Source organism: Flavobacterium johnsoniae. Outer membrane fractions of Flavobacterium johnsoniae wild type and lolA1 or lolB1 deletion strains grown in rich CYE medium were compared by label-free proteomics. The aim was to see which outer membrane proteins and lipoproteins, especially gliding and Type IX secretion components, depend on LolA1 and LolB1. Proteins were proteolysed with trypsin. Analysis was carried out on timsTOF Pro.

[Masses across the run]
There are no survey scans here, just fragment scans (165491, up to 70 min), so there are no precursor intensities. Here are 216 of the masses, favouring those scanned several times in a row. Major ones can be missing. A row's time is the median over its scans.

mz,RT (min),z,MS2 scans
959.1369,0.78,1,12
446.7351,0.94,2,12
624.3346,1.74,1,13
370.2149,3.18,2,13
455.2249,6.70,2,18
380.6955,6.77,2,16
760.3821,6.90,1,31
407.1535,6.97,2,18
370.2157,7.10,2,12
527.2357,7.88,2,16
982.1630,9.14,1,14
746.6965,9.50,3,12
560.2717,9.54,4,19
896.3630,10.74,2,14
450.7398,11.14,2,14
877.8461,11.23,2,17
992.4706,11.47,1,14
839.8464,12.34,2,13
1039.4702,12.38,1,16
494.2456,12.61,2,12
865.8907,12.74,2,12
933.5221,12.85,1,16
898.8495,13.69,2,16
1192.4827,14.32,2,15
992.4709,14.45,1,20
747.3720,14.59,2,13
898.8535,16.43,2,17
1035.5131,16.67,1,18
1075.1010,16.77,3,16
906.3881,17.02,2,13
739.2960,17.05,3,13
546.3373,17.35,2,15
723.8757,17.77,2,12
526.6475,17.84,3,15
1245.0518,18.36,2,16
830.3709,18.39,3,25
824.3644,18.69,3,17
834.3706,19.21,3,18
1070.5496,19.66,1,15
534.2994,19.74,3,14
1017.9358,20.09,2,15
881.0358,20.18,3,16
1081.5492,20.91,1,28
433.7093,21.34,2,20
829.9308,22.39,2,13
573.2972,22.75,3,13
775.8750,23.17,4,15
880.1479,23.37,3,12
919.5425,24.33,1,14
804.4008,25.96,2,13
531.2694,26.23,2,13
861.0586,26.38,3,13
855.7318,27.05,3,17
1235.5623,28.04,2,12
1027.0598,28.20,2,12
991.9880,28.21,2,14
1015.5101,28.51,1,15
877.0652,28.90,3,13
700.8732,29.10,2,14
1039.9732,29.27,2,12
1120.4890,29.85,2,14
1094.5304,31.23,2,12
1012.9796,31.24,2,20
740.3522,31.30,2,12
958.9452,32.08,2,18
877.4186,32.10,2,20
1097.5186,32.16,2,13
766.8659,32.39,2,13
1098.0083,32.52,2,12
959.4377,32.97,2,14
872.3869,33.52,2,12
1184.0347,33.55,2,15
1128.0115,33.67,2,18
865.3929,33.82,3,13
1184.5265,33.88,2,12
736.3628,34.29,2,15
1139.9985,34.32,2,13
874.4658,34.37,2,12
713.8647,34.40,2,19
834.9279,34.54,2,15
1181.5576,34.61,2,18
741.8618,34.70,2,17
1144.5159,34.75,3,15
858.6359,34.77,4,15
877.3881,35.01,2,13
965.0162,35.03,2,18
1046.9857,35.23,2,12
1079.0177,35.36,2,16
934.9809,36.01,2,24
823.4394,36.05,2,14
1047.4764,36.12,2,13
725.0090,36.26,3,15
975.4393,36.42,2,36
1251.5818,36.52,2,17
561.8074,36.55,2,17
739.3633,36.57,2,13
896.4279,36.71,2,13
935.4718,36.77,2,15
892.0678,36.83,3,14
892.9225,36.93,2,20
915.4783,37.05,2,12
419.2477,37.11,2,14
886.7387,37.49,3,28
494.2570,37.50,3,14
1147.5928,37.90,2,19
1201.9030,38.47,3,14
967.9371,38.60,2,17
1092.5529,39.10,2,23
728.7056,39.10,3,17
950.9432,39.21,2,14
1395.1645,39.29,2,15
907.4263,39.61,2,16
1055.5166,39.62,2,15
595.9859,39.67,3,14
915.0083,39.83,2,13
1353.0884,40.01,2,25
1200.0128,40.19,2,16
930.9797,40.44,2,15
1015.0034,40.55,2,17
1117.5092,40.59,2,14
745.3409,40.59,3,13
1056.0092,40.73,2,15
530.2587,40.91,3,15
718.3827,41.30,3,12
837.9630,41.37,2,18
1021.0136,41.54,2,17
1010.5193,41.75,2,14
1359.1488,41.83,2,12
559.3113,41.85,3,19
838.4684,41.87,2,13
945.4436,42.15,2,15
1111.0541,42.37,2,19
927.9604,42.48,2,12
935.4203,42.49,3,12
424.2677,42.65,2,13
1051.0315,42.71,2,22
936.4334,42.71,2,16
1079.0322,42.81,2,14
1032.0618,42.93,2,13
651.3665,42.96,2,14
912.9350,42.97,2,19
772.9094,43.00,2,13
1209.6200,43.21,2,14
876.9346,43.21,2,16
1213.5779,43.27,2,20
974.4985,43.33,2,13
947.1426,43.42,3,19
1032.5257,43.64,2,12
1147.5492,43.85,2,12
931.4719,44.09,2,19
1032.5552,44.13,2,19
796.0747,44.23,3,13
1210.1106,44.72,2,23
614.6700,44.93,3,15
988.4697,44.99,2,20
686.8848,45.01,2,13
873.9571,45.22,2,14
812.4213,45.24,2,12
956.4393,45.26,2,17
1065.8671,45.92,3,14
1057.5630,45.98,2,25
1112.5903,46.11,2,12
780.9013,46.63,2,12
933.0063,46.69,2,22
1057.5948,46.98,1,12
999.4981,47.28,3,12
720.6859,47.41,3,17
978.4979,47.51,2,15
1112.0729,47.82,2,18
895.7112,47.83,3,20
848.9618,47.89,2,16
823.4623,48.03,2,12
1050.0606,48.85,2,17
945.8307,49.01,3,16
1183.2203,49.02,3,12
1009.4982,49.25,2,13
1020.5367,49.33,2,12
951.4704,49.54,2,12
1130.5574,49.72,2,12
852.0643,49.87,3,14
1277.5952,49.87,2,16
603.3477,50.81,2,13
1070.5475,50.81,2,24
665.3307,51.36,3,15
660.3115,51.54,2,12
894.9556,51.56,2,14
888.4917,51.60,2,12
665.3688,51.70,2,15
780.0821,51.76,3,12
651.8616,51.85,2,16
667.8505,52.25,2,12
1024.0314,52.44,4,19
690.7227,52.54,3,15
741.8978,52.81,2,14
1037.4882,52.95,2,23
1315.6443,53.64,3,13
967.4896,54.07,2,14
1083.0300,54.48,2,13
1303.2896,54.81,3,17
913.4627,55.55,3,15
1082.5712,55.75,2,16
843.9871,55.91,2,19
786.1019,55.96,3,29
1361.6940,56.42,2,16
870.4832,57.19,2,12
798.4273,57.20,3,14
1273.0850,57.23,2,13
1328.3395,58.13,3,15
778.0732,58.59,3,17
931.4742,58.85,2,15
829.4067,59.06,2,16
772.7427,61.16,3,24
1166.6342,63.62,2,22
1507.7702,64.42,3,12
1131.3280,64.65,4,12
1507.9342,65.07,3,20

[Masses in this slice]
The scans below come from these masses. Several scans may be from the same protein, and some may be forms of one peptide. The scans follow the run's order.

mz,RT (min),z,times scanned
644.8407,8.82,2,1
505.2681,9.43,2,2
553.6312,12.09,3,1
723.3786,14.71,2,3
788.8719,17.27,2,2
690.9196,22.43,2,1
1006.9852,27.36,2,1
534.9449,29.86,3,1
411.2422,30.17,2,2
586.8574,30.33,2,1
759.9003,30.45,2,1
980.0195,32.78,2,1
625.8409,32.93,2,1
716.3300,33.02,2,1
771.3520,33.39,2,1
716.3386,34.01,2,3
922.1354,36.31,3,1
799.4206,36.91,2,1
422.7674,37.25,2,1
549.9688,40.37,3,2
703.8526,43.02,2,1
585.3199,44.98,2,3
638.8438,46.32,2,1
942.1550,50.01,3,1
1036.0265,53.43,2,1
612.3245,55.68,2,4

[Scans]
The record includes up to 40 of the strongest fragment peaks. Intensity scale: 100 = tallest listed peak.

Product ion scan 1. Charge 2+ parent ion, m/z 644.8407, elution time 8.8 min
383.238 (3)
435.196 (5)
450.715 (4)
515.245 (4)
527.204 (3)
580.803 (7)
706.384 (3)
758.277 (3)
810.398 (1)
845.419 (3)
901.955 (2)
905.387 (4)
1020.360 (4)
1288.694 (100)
Putative peptide: not identified

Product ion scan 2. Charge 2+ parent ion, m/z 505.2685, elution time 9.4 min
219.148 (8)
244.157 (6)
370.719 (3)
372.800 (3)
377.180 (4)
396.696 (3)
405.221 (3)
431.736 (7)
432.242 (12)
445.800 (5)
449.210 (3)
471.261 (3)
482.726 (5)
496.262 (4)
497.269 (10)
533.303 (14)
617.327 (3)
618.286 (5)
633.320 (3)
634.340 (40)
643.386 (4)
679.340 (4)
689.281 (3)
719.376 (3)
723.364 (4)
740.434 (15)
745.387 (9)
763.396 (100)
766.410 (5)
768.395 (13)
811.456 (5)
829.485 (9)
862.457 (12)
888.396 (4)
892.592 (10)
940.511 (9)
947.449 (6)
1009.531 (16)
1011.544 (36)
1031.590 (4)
Putative peptide: FVETTERK
Conf.: 0.90
Source protein: Peptidoglycan-binding LysM (Fjoh_0246, A5FND2)
Fragment annotation: 219.15 (a2) | 431.74 (y7^2+) | 496.26 (parent-H2O^2+) | 533.30 (y4) | 617.33 (y5-NH3) | 634.34 (y5) | 745.39 (y6-H2O) | 763.40 (y6) | 862.46 (y7) | 1009.53 (parent)

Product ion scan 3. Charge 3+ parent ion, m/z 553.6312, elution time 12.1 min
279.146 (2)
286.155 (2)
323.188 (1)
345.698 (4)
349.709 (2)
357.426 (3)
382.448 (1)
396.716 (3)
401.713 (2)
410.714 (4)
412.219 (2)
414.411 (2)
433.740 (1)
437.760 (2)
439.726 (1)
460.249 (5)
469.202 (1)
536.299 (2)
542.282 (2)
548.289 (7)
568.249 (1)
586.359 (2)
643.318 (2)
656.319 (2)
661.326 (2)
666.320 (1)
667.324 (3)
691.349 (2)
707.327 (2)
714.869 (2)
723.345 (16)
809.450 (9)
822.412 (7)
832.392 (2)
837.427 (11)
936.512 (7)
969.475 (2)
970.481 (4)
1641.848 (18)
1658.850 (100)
Putative peptide: GRKPNHFVGEYAQR
Conf.: 0.90
Source protein: Peptidoglycan-binding LysM (Fjoh_0246, A5FND2)
Fragment annotation: 286.16 (y2-NH3) | 345.70 (b6^2+) | 410.71 (b7-NH3^2+) | 460.25 (b8-NH3^2+) | 536.30 (b5-NH3) | 643.32 (b11^2+) | 666.32 (y5) | 723.35 (y6) | 822.41 (y7) | 936.51 (b8) | 969.48 (y8) | 1658.85 (parent)

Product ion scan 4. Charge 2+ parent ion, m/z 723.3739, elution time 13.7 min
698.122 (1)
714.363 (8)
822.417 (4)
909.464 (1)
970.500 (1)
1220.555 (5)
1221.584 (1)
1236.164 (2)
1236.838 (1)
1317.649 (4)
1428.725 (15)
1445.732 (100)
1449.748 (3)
Putative peptide: KPNHFVGEYAQR
Conf.: 0.90
Source protein: Peptidoglycan-binding LysM (Fjoh_0246, A5FND2)
Fragment annotation: 714.36 (parent-H2O^2+) | 822.42 (y7) | 909.46 (b8) | 1317.65 (y11) | 1445.73 (parent)

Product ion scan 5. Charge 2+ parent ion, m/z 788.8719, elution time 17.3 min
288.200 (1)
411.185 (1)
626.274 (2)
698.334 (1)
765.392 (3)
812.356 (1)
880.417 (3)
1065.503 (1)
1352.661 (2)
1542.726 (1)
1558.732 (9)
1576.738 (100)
Putative peptide: YGEYLEGIGGAEYR
Conf.: 0.60
Source protein: tRNA (Cmo5U34)-methyltransferase (SAMN05444388_102148, A0A1M5ILS1), if the peptide is right
Fragment annotation: 626.27 (b5) | 698.33 (y13-H2O^2+) | 765.39 (y7) | 812.36 (b7) | 1576.74 (parent)

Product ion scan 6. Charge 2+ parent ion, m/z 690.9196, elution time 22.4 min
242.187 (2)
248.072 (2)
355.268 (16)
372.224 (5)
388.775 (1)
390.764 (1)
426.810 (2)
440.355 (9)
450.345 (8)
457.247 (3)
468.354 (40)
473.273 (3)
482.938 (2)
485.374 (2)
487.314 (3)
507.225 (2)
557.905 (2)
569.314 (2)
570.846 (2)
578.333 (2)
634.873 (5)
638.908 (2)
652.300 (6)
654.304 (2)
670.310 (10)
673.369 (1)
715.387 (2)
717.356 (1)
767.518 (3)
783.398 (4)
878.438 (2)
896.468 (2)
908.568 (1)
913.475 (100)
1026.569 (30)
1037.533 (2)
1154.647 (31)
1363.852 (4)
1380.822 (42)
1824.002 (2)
Putative peptide: ILKIPTNQTQPK
Conf.: 0.99
Source protein: Peptidoglycan-binding LysM (Fjoh_0246, A5FND2)
Fragment annotation: 242.19 (LK internal) | 355.27 (b3) | 372.22 (y3) | 450.35 (b4-H2O) | 457.25 (y8^2+) | 468.35 (b4) | 473.27 (y4) | 569.31 (y10-NH3^2+) | 715.39 (y6) | 908.57 (b8) | 913.48 (y8) | 1026.57 (y9) | 1154.65 (y10) | 1380.82 (parent)

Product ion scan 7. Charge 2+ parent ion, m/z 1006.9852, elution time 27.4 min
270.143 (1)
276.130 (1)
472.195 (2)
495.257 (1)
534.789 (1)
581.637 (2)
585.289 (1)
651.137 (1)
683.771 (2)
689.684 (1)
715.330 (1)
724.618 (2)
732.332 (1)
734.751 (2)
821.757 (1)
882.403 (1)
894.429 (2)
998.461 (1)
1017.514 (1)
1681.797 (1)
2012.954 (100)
Putative peptide: IDSTSVETYTGNHIYNAK
Conf.: 0.60
Source protein: Peptidoglycan-binding LysM (Fjoh_0246, A5FND2), if the peptide is right
Fragment annotation: 495.26 (y4) | 585.29 (b6-H2O) | 732.33 (b7) | 998.46 (parent-NH3^2+) | 1017.51 (y9) | 1681.80 (b15) | 2012.95 (parent)

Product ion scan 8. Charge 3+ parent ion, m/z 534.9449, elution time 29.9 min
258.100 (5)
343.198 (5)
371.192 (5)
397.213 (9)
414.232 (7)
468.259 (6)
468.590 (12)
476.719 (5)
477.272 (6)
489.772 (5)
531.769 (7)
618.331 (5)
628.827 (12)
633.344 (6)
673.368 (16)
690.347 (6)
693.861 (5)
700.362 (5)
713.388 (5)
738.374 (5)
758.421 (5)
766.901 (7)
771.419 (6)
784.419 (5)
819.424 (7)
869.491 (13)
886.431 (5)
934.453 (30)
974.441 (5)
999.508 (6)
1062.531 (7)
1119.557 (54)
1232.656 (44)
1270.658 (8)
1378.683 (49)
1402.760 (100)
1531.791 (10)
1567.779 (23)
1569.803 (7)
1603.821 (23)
Putative peptide: AEGLIGKDWVHYSK
Conf.: 0.99
Source protein: Peptidoglycan-binding LysM (Fjoh_0246, A5FND2)
Fragment annotation: 343.20 (a4) | 371.19 (b4) | 397.21 (y3) | 414.23 (IGKD internal) | 531.77 (y8^2+) | 633.34 (y5) | 673.37 (y11^2+) | 784.42 (b8) | 819.42 (y6) | 934.45 (y7) | 1062.53 (y8) | 1119.56 (y9) | 1232.66 (y10) | 1402.76 (y12) | 1531.79 (y13)

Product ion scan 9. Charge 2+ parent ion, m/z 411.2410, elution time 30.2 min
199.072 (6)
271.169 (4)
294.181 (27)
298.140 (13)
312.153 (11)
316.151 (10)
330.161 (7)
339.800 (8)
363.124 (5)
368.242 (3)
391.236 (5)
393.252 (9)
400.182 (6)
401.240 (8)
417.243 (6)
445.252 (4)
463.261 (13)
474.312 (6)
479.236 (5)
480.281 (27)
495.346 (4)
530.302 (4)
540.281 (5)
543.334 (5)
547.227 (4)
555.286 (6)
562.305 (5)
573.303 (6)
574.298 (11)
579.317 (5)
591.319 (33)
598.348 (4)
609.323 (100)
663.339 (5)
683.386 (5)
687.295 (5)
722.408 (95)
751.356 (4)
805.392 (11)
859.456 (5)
Putative peptide: VLESVFK
Conf.: 0.99
Source protein: Peptidoglycan-binding LysM (Fjoh_0246, A5FND2)
Fragment annotation: 294.18 (y2) | 298.14 (ESV-H2O internal) | 316.15 (ESV internal) | 393.25 (y3) | 480.28 (y4) | 591.32 (y5-H2O) | 609.32 (y5) | 722.41 (y6)

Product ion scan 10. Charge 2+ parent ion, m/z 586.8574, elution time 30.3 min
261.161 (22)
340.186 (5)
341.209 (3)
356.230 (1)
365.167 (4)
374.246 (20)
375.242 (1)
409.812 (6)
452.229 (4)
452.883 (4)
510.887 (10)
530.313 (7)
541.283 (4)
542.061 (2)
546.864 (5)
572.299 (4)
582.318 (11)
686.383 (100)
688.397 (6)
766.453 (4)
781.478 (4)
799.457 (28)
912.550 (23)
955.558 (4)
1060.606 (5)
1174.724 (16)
Putative peptide: IFLIPNKEAK
Conf.: 0.99
Source protein: Peptidoglycan-binding LysM (Fjoh_0246, A5FND2)
Fragment annotation: 261.16 (b2) | 356.23 (b3-H2O) | 374.25 (b3) | 530.31 (y9^2+) | 572.30 (y5-NH3) | 686.38 (y6) | 799.46 (y7) | 912.55 (y8) | 955.56 (b8)

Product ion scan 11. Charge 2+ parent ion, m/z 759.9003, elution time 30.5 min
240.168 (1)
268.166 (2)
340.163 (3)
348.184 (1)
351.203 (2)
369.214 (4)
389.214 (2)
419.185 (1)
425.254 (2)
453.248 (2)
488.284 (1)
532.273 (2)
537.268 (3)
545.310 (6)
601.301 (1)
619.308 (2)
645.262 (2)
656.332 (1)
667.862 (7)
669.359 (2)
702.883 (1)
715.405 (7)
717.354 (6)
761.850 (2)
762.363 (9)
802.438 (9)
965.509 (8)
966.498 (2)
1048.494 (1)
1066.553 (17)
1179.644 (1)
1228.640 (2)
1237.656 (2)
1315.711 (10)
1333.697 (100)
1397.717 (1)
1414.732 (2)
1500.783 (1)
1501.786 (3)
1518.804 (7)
Putative peptide: NAPGITYSGIGVNGAK
Conf.: 0.99
Source protein: Peptidoglycan-binding LysM (Fjoh_0246, A5FND2)
Fragment annotation: 268.17 (PGI internal) | 340.16 (b4) | 369.21 (PGIT internal) | 389.21 (y4) | 425.25 (a5) | 453.25 (b5) | 488.28 (y5) | 537.27 (b6-NH3) | 545.31 (y6) | 619.31 (PGITYS internal) | 702.88 (y15^2+) | 715.41 (y8) | 717.35 (b7) | 802.44 (y9) | 965.51 (y10) | 1066.55 (y11) | 1179.64 (y12) | 1315.71 (y14-H2O) | 1333.70 (y14) | 1518.80 (parent)

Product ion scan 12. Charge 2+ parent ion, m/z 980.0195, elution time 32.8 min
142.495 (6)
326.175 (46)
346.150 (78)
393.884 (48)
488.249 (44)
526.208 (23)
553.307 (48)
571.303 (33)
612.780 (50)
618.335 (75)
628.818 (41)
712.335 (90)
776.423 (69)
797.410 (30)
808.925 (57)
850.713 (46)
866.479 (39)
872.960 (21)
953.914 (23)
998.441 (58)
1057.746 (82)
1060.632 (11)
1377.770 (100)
Putative peptide: LTENIGGASINLSAEDVKK
Conf.: 0.60
Source protein: Aldo/keto reductase (Fjoh_0168, A5FNK4), if the peptide is right
Fragment annotation: 326.18 (b3-H2O) | 553.31 (b5-H2O) | 571.30 (b5) | 618.34 (y5) | 776.42 (y7) | 872.96 (y17^2+)

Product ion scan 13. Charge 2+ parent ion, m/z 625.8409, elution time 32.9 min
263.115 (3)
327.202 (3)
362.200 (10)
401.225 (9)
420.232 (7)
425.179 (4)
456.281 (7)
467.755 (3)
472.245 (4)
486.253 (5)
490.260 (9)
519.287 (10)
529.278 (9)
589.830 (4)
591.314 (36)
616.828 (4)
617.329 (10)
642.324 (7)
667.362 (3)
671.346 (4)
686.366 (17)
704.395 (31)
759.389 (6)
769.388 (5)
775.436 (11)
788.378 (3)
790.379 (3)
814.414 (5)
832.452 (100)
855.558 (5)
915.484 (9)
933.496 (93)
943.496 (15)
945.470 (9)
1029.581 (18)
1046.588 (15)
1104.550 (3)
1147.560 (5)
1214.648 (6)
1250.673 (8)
Putative peptide: GFLTGAITQNTK
Conf.: 0.99
Source protein: Aldo/keto reductase (Fjoh_0168, A5FNK4)
Fragment annotation: 362.20 (y3) | 401.23 (b4-H2O) | 472.25 (y4-H2O) | 490.26 (y4) | 529.28 (b6-H2O) | 591.31 (y5) | 616.83 (parent-H2O^2+) | 617.33 (parent-NH3^2+) | 704.40 (y6) | 775.44 (y7) | 832.45 (y8) | 915.48 (y9-H2O) | 933.50 (y9) | 1046.59 (y10) | 1104.55 (b11) | 1250.67 (parent)

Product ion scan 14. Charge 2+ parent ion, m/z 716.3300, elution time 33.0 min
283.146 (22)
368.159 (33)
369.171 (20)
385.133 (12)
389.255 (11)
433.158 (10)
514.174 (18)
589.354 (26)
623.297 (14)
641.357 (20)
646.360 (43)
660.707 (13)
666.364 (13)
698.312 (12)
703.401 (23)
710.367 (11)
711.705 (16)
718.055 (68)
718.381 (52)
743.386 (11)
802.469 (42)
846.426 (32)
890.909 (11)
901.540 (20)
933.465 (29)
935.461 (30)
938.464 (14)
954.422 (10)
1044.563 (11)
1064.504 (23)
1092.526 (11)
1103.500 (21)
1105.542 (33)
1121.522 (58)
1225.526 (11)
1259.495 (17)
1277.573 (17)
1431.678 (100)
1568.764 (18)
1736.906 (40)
Putative peptide: YFGMSEAGAETIR
Conf.: 0.99
Source protein: Aldo/keto reductase (Fjoh_0168, A5FNK4)
Fragment annotation: 283.15 (a2) | 368.16 (b3) | 389.26 (y3) | 646.36 (y6) | 846.43 (y8) | 933.47 (y9) | 1064.50 (y10) | 1103.50 (y11-H2O) | 1121.52 (y11)
Probably mixed in: ADTNEVVNIESIK (2+, m/z 716.37): 589.35 (y5) | 703.40 (y6) | 802.47 (y7) | 901.54 (y8)

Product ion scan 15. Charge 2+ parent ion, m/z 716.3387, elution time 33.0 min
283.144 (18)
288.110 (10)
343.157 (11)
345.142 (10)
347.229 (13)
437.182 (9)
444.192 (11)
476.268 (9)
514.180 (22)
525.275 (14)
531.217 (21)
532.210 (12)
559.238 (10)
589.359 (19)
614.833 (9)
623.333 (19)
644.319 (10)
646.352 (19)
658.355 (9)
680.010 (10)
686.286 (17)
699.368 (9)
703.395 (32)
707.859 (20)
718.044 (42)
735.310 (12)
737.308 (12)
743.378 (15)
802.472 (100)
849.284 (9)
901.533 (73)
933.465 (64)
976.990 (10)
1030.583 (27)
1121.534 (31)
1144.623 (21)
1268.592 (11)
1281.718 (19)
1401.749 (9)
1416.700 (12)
Same precursor as scan 14 and at about the same time. Recurring here: scan 14's y6, y9 and y11.
Putative peptide: YFGMSEAGAETIR
Conf.: 0.90
Source protein: Aldo/keto reductase (Fjoh_0168, A5FNK4)
Fragment annotation: 283.14 (a2) | 646.35 (y6) | 699.37 (y7-H2O) | 933.47 (y9) | 1121.53 (y11) | 1268.59 (y12)
Probably mixed in: ADTNEVVNIESIK (2+, m/z 716.37): 347.23 (y3) | 476.27 (y4) | 589.36 (y5) | 703.40 (y6) | 802.47 (y7) | 901.53 (y8) | 1030.58 (y9) | 1144.62 (y10)

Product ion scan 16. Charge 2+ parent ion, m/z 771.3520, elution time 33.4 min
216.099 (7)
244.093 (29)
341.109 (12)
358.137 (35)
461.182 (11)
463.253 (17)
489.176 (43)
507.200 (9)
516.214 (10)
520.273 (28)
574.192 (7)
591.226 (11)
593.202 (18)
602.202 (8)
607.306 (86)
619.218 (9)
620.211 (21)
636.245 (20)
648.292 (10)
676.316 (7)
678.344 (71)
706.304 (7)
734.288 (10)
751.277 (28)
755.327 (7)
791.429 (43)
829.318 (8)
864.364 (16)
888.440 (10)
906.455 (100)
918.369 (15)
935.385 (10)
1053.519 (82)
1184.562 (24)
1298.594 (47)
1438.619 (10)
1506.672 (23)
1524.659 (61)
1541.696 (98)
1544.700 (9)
Putative peptide: NENMFDLASGSQTK
Conf.: 0.99
Source protein: Peptidoglycan-binding LysM (Fjoh_0246, A5FND2)
Fragment annotation: 216.10 (a2) | 244.09 (b2) | 341.11 (b3-NH3) | 358.14 (b3) | 461.18 (a4) | 463.25 (y4) | 489.18 (b4) | 520.27 (y5) | 607.31 (y6) | 619.22 (b5-NH3) | 636.25 (b5) | 678.34 (y7) | 751.28 (b6) | 791.43 (y8) | 864.36 (b7) | 888.44 (y9-H2O) | 906.46 (y9) | 918.37 (b8-NH3) | 935.39 (b8) | 1053.52 (y10) | 1184.56 (y11) | 1298.59 (y12) | 1541.70 (parent)

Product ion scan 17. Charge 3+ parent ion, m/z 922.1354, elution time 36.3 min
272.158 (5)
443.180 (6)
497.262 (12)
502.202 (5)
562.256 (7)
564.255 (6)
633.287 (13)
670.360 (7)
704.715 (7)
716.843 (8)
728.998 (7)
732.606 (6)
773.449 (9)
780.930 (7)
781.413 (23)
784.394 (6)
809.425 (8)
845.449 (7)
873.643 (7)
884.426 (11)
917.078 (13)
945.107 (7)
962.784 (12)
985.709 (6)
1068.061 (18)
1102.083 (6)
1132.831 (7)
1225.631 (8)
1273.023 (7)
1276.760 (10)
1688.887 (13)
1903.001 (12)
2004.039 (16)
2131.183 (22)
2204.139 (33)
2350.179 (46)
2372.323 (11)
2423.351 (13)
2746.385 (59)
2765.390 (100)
Putative peptide: IDDAFAQTTIQGDRYPAQIQQTVGK
Conf.: 0.60
Lower-ranked matches: IDDAFAQTTIQGDRYPAQLQQTVGK, 0.30
I/L variants: identical fragment masses.
Source protein: Aldo/keto reductase (Fjoh_0168, A5FNK4)
Fragment annotation, assuming the first: 562.26 (b5) | 633.29 (b6) | 773.45 (y7) | 1102.08 (y20^2+) | 1688.89 (y15) | 1903.00 (y17) | 2004.04 (y18) | 2350.18 (y21)

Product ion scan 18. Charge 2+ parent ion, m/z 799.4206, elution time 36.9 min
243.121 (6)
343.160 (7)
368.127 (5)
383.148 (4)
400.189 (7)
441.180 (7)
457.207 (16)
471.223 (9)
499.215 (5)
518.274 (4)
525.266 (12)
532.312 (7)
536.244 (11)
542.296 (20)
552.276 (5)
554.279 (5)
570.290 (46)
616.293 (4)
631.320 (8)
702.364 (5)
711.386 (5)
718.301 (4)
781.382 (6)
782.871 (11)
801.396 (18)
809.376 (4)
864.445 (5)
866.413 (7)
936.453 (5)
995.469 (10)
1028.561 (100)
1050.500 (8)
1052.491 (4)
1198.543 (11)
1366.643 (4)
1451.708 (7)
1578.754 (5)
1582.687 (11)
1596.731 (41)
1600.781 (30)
Putative peptide: VDQNIPIEDVAGTVK
Conf.: 0.60
Source protein: Aldo/keto reductase (Fjoh_0168, A5FNK4), if the peptide is right
Fragment annotation: 343.16 (b3) | 457.21 (b4) | 471.22 (DQNI internal) | 542.30 (a5) | 552.28 (b5-H2O) | 554.28 (PIEDV internal) | 570.29 (b5) | 801.40 (y8-NH3) | 1028.56 (y10)

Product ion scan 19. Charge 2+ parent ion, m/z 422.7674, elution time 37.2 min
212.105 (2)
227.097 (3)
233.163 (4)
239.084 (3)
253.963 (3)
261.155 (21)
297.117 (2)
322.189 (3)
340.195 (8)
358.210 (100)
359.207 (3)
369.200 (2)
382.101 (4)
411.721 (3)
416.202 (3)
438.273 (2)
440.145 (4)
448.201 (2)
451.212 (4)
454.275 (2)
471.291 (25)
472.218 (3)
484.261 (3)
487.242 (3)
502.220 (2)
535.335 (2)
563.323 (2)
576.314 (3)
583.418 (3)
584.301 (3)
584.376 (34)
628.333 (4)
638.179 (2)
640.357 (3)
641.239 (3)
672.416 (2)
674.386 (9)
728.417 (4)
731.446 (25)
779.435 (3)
Putative peptide: IFLIPNK
Conf.: 0.99
Source protein: Peptidoglycan-binding LysM (Fjoh_0246, A5FND2)
Fragment annotation: 233.16 (a2) | 261.16 (b2) | 340.20 (y3-H2O) | 358.21 (y3) | 438.27 (LIPN internal) | 454.28 (y4-NH3) | 471.29 (y4) | 584.38 (b5) | 731.45 (y6)

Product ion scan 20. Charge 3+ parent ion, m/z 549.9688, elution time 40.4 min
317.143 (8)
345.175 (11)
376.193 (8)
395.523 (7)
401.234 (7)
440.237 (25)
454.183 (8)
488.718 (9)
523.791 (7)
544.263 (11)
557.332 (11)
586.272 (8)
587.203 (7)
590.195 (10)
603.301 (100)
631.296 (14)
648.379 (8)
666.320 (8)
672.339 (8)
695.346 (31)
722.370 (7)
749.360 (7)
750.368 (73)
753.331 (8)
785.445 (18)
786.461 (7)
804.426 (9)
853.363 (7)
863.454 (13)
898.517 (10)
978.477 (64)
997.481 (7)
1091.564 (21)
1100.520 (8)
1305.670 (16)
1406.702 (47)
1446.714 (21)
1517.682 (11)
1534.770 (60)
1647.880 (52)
Putative peptide: LKTDVIDLFYQHR
Conf.: 0.99
Source protein: Aldo/keto reductase (Fjoh_0168, A5FNK4)
Fragment annotation: 345.18 (KTD internal) | 440.24 (y3) | 557.33 (b5) | 586.27 (y4-NH3) | 603.30 (y4) | 695.35 (y11-NH3^2+) | 750.37 (y5) | 785.45 (b7) | 863.45 (y6) | 898.52 (b8) | 978.48 (y7) | 1091.56 (y8) | 1305.67 (y10) | 1406.70 (y11) | 1647.88 (parent)

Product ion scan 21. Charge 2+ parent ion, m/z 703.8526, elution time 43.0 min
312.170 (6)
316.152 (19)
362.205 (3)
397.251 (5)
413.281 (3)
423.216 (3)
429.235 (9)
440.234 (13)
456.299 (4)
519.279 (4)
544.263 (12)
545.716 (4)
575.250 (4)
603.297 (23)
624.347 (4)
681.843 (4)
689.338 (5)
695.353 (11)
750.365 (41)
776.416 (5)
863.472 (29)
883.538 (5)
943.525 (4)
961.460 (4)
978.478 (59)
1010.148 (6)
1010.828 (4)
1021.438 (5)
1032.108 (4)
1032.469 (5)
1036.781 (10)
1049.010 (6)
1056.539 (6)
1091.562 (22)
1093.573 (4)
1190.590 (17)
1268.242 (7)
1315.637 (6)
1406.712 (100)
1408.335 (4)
Against scan 20, this peptide measures about 241.19 Da lighter. Shared peaks include scan 20's y3, y4, y5, y7 and y8. Moved by the same mass: scan 20's b7 to 544.26 (b5 here).
Putative peptide: TDVIDLFYQHR
Conf.: 0.99
Source protein: Aldo/keto reductase (Fjoh_0168, A5FNK4)
Fragment annotation: 316.15 (b3) | 423.22 (y3-NH3) | 429.24 (b4) | 440.23 (y3) | 544.26 (b5) | 603.30 (y4) | 695.35 (parent-NH3^2+) | 750.37 (y5) | 961.46 (y7-NH3) | 978.48 (y7) | 1091.56 (y8) | 1406.71 (parent)

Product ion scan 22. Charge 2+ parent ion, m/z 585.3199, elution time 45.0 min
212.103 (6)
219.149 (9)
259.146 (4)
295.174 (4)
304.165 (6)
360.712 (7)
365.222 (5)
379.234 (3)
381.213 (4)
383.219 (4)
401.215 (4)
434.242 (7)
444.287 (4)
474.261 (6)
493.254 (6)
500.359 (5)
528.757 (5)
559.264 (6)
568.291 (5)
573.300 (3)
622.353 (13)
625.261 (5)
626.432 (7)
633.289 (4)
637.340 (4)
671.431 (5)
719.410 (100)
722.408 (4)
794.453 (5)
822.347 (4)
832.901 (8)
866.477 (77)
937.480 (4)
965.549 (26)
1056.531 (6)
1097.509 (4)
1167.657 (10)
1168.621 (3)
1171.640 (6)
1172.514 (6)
Putative peptide: GFVFPYQLAK
Conf.: 0.90
Source protein: Peptidoglycan-binding LysM (Fjoh_0246, A5FND2)
Fragment annotation: 304.17 (b3) | 573.30 (PYQLA internal) | 622.35 (y5) | 719.41 (y6) | 866.48 (y7) | 965.55 (y8)

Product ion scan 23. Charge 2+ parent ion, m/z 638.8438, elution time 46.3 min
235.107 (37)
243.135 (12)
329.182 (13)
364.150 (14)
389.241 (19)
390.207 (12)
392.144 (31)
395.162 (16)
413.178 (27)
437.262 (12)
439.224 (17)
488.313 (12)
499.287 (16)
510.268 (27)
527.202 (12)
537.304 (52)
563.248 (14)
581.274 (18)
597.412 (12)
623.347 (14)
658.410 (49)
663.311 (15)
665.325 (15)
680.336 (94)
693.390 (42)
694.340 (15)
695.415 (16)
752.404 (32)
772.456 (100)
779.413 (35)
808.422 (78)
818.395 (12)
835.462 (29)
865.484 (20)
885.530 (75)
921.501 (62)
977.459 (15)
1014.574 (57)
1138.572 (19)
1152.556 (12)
Putative peptide: DFELNGLVLEK
Conf.: 0.99
Source protein: Peptidoglycan-binding LysM (Fjoh_0246, A5FND2)
Fragment annotation: 235.11 (a2) | 364.15 (a3) | 389.24 (y3) | 392.14 (b3) | 488.31 (y4) | 499.29 (y9-NH3^2+) | 658.41 (y6) | 772.46 (y7) | 885.53 (y8) | 1014.57 (y9)

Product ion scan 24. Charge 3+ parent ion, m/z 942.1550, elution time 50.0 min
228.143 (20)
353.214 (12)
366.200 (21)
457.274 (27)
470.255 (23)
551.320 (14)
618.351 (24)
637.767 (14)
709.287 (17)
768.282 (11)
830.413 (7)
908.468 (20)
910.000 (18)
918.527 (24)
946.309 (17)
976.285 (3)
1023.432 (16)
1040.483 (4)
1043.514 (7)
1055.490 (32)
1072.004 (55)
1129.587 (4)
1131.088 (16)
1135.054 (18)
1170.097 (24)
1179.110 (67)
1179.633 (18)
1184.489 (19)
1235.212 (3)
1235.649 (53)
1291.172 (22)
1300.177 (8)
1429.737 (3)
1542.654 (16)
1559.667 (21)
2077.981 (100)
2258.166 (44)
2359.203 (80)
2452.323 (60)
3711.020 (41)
Putative peptide: no confident match

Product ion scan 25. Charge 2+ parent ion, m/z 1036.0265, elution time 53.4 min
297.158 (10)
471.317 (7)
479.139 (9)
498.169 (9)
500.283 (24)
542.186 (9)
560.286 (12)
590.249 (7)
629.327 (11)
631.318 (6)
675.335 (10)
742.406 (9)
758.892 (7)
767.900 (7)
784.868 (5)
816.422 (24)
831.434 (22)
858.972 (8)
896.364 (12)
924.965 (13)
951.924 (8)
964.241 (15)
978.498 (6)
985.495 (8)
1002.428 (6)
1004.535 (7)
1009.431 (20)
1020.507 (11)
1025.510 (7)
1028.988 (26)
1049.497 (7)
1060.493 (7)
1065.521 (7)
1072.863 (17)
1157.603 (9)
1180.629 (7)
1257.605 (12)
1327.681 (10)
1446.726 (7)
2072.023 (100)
Putative peptide: VPDLNC(cam)TLVDLSLPMLDR
Conf.: 0.55
Source protein: tRNA (Cmo5U34)-methyltransferase (SAMN05444388_102148, A0A1M5ILS1), if the peptide is right
Fragment annotation: 631.32 (y5) | 831.43 (y7) | 1327.68 (b12)
Probably mixed in: IIELM(ox)EAVDNWIEEPVR (2+, m/z 1036.52): 500.28 (y4) | 629.33 (y5) | 742.41 (y6) | 816.42 (b7)

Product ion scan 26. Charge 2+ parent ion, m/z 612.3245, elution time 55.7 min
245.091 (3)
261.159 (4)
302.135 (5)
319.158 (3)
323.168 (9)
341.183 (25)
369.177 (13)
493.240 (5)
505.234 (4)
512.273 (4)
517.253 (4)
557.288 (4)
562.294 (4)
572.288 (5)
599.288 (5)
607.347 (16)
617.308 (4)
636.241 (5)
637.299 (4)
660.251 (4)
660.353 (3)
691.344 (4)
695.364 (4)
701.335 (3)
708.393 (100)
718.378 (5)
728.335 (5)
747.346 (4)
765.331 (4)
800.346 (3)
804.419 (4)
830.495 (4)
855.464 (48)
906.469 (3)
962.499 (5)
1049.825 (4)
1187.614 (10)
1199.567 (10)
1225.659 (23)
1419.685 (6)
Putative peptide: (pyro)-QGSLFTEAFLK
Conf.: 0.90
Source protein: Peptidoglycan-binding LysM (Fjoh_0246, A5FND2)
Fragment annotation: 261.16 (LF internal) | 302.14 (TEA internal) | 341.18 (a4) | 369.18 (b4) | 599.29 (b6-H2O) | 607.35 (y5) | 708.39 (y6) | 728.34 (b7-H2O) | 800.35 (b8-NH3) | 855.46 (y7)

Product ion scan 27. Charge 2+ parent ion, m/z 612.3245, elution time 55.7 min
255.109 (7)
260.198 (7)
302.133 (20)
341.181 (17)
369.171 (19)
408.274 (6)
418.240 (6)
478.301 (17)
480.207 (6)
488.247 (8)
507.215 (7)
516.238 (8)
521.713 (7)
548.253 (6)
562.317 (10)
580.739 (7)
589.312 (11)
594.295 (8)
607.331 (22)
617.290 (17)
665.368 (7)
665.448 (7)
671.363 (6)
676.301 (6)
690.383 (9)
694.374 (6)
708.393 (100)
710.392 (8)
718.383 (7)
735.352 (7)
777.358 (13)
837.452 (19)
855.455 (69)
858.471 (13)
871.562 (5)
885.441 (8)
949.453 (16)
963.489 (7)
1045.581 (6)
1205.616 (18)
The same precursor as scan 26 and at about the same time. Shared peaks include scan 26's b4, y6 and y7.
Putative peptide: (pyro)-QGSLFTEAFLK
Conf.: 0.98
Source protein: Peptidoglycan-binding LysM (Fjoh_0246, A5FND2)
Fragment annotation: 260.20 (y2) | 302.13 (TEA internal) | 341.18 (a4) | 369.17 (b4) | 478.30 (y4) | 488.25 (a5) | 516.24 (b5) | 617.29 (b6) | 690.38 (y6-H2O) | 708.39 (y6) | 837.45 (y7-H2O) | 855.46 (y7)

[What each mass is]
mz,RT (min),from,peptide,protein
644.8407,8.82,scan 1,no label,-
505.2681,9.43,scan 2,FVETTERK,Peptidoglycan-binding LysM (A5FND2)
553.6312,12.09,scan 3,GRKPNHFVGEYAQR,Peptidoglycan-binding LysM (A5FND2)
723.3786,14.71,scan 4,KPNHFVGEYAQR,Peptidoglycan-binding LysM (A5FND2)
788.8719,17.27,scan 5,YGEYLEGIGGAEYR (uncertain),"tRNA (Cmo5U34)-methyltransferase (A0A1M5ILS1), if the peptide is right"
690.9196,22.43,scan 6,ILKIPTNQTQPK,Peptidoglycan-binding LysM (A5FND2)
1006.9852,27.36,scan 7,IDSTSVETYTGNHIYNAK (uncertain),"Peptidoglycan-binding LysM (A5FND2), if the peptide is right"
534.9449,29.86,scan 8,AEGLIGKDWVHYSK,Peptidoglycan-binding LysM (A5FND2)
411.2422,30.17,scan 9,VLESVFK,Peptidoglycan-binding LysM (A5FND2)
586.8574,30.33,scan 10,IFLIPNKEAK,Peptidoglycan-binding LysM (A5FND2)
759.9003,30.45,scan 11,NAPGITYSGIGVNGAK,Peptidoglycan-binding LysM (A5FND2)
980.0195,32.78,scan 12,LTENIGGASINLSAEDVKK (uncertain),"Aldo/keto reductase (A5FNK4), if the peptide is right"
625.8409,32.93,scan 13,GFLTGAITQNTK,Aldo/keto reductase (A5FNK4)
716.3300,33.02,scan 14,YFGMSEAGAETIR,Aldo/keto reductase (A5FNK4)
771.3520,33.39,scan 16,NENMFDLASGSQTK,Peptidoglycan-binding LysM (A5FND2)
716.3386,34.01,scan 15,YFGMSEAGAETIR,Aldo/keto reductase (A5FNK4)
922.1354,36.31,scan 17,IDDAFAQTTIQGDRYPAQIQQTVGK (I or L uncertain),Aldo/keto reductase (A5FNK4)
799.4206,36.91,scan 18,VDQNIPIEDVAGTVK (uncertain),"Aldo/keto reductase (A5FNK4), if the peptide is right"
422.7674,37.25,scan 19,IFLIPNK,Peptidoglycan-binding LysM (A5FND2)
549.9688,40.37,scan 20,LKTDVIDLFYQHR,Aldo/keto reductase (A5FNK4)
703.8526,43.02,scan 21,TDVIDLFYQHR,Aldo/keto reductase (A5FNK4)
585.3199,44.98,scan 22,GFVFPYQLAK,Peptidoglycan-binding LysM (A5FND2)
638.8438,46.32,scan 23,DFELNGLVLEK,Peptidoglycan-binding LysM (A5FND2)
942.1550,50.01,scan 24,no label,-
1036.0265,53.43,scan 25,VPDLNC(cam)TLVDLSLPMLDR (uncertain),"tRNA (Cmo5U34)-methyltransferase (A0A1M5ILS1), if the peptide is right"
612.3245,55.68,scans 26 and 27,(pyro)-QGSLFTEAFLK,Peptidoglycan-binding LysM (A5FND2)

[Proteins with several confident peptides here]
- Scans 2, 3, 4, 6, 8, 9, 10, 11, 16, 19, 22, 23, 26 and 27: 13 peptides of Peptidoglycan-binding LysM (Fjoh_0246, A5FND2). These scans cover residues 53-59, 105-114, 180-201, 243-254, 284-320, 392-405, 435-448 and 454-464 of its 473 residues. Scan 7 may belong here too.
- Scans 13, 14, 15, 17, 20 and 21: 5 peptides of Aldo/keto reductase (Fjoh_0168, A5FNK4). These scans cover residues 111-123, 148-160, 206-217 and 302-326 of its 326 residues. Scans 12 and 18 may belong here too.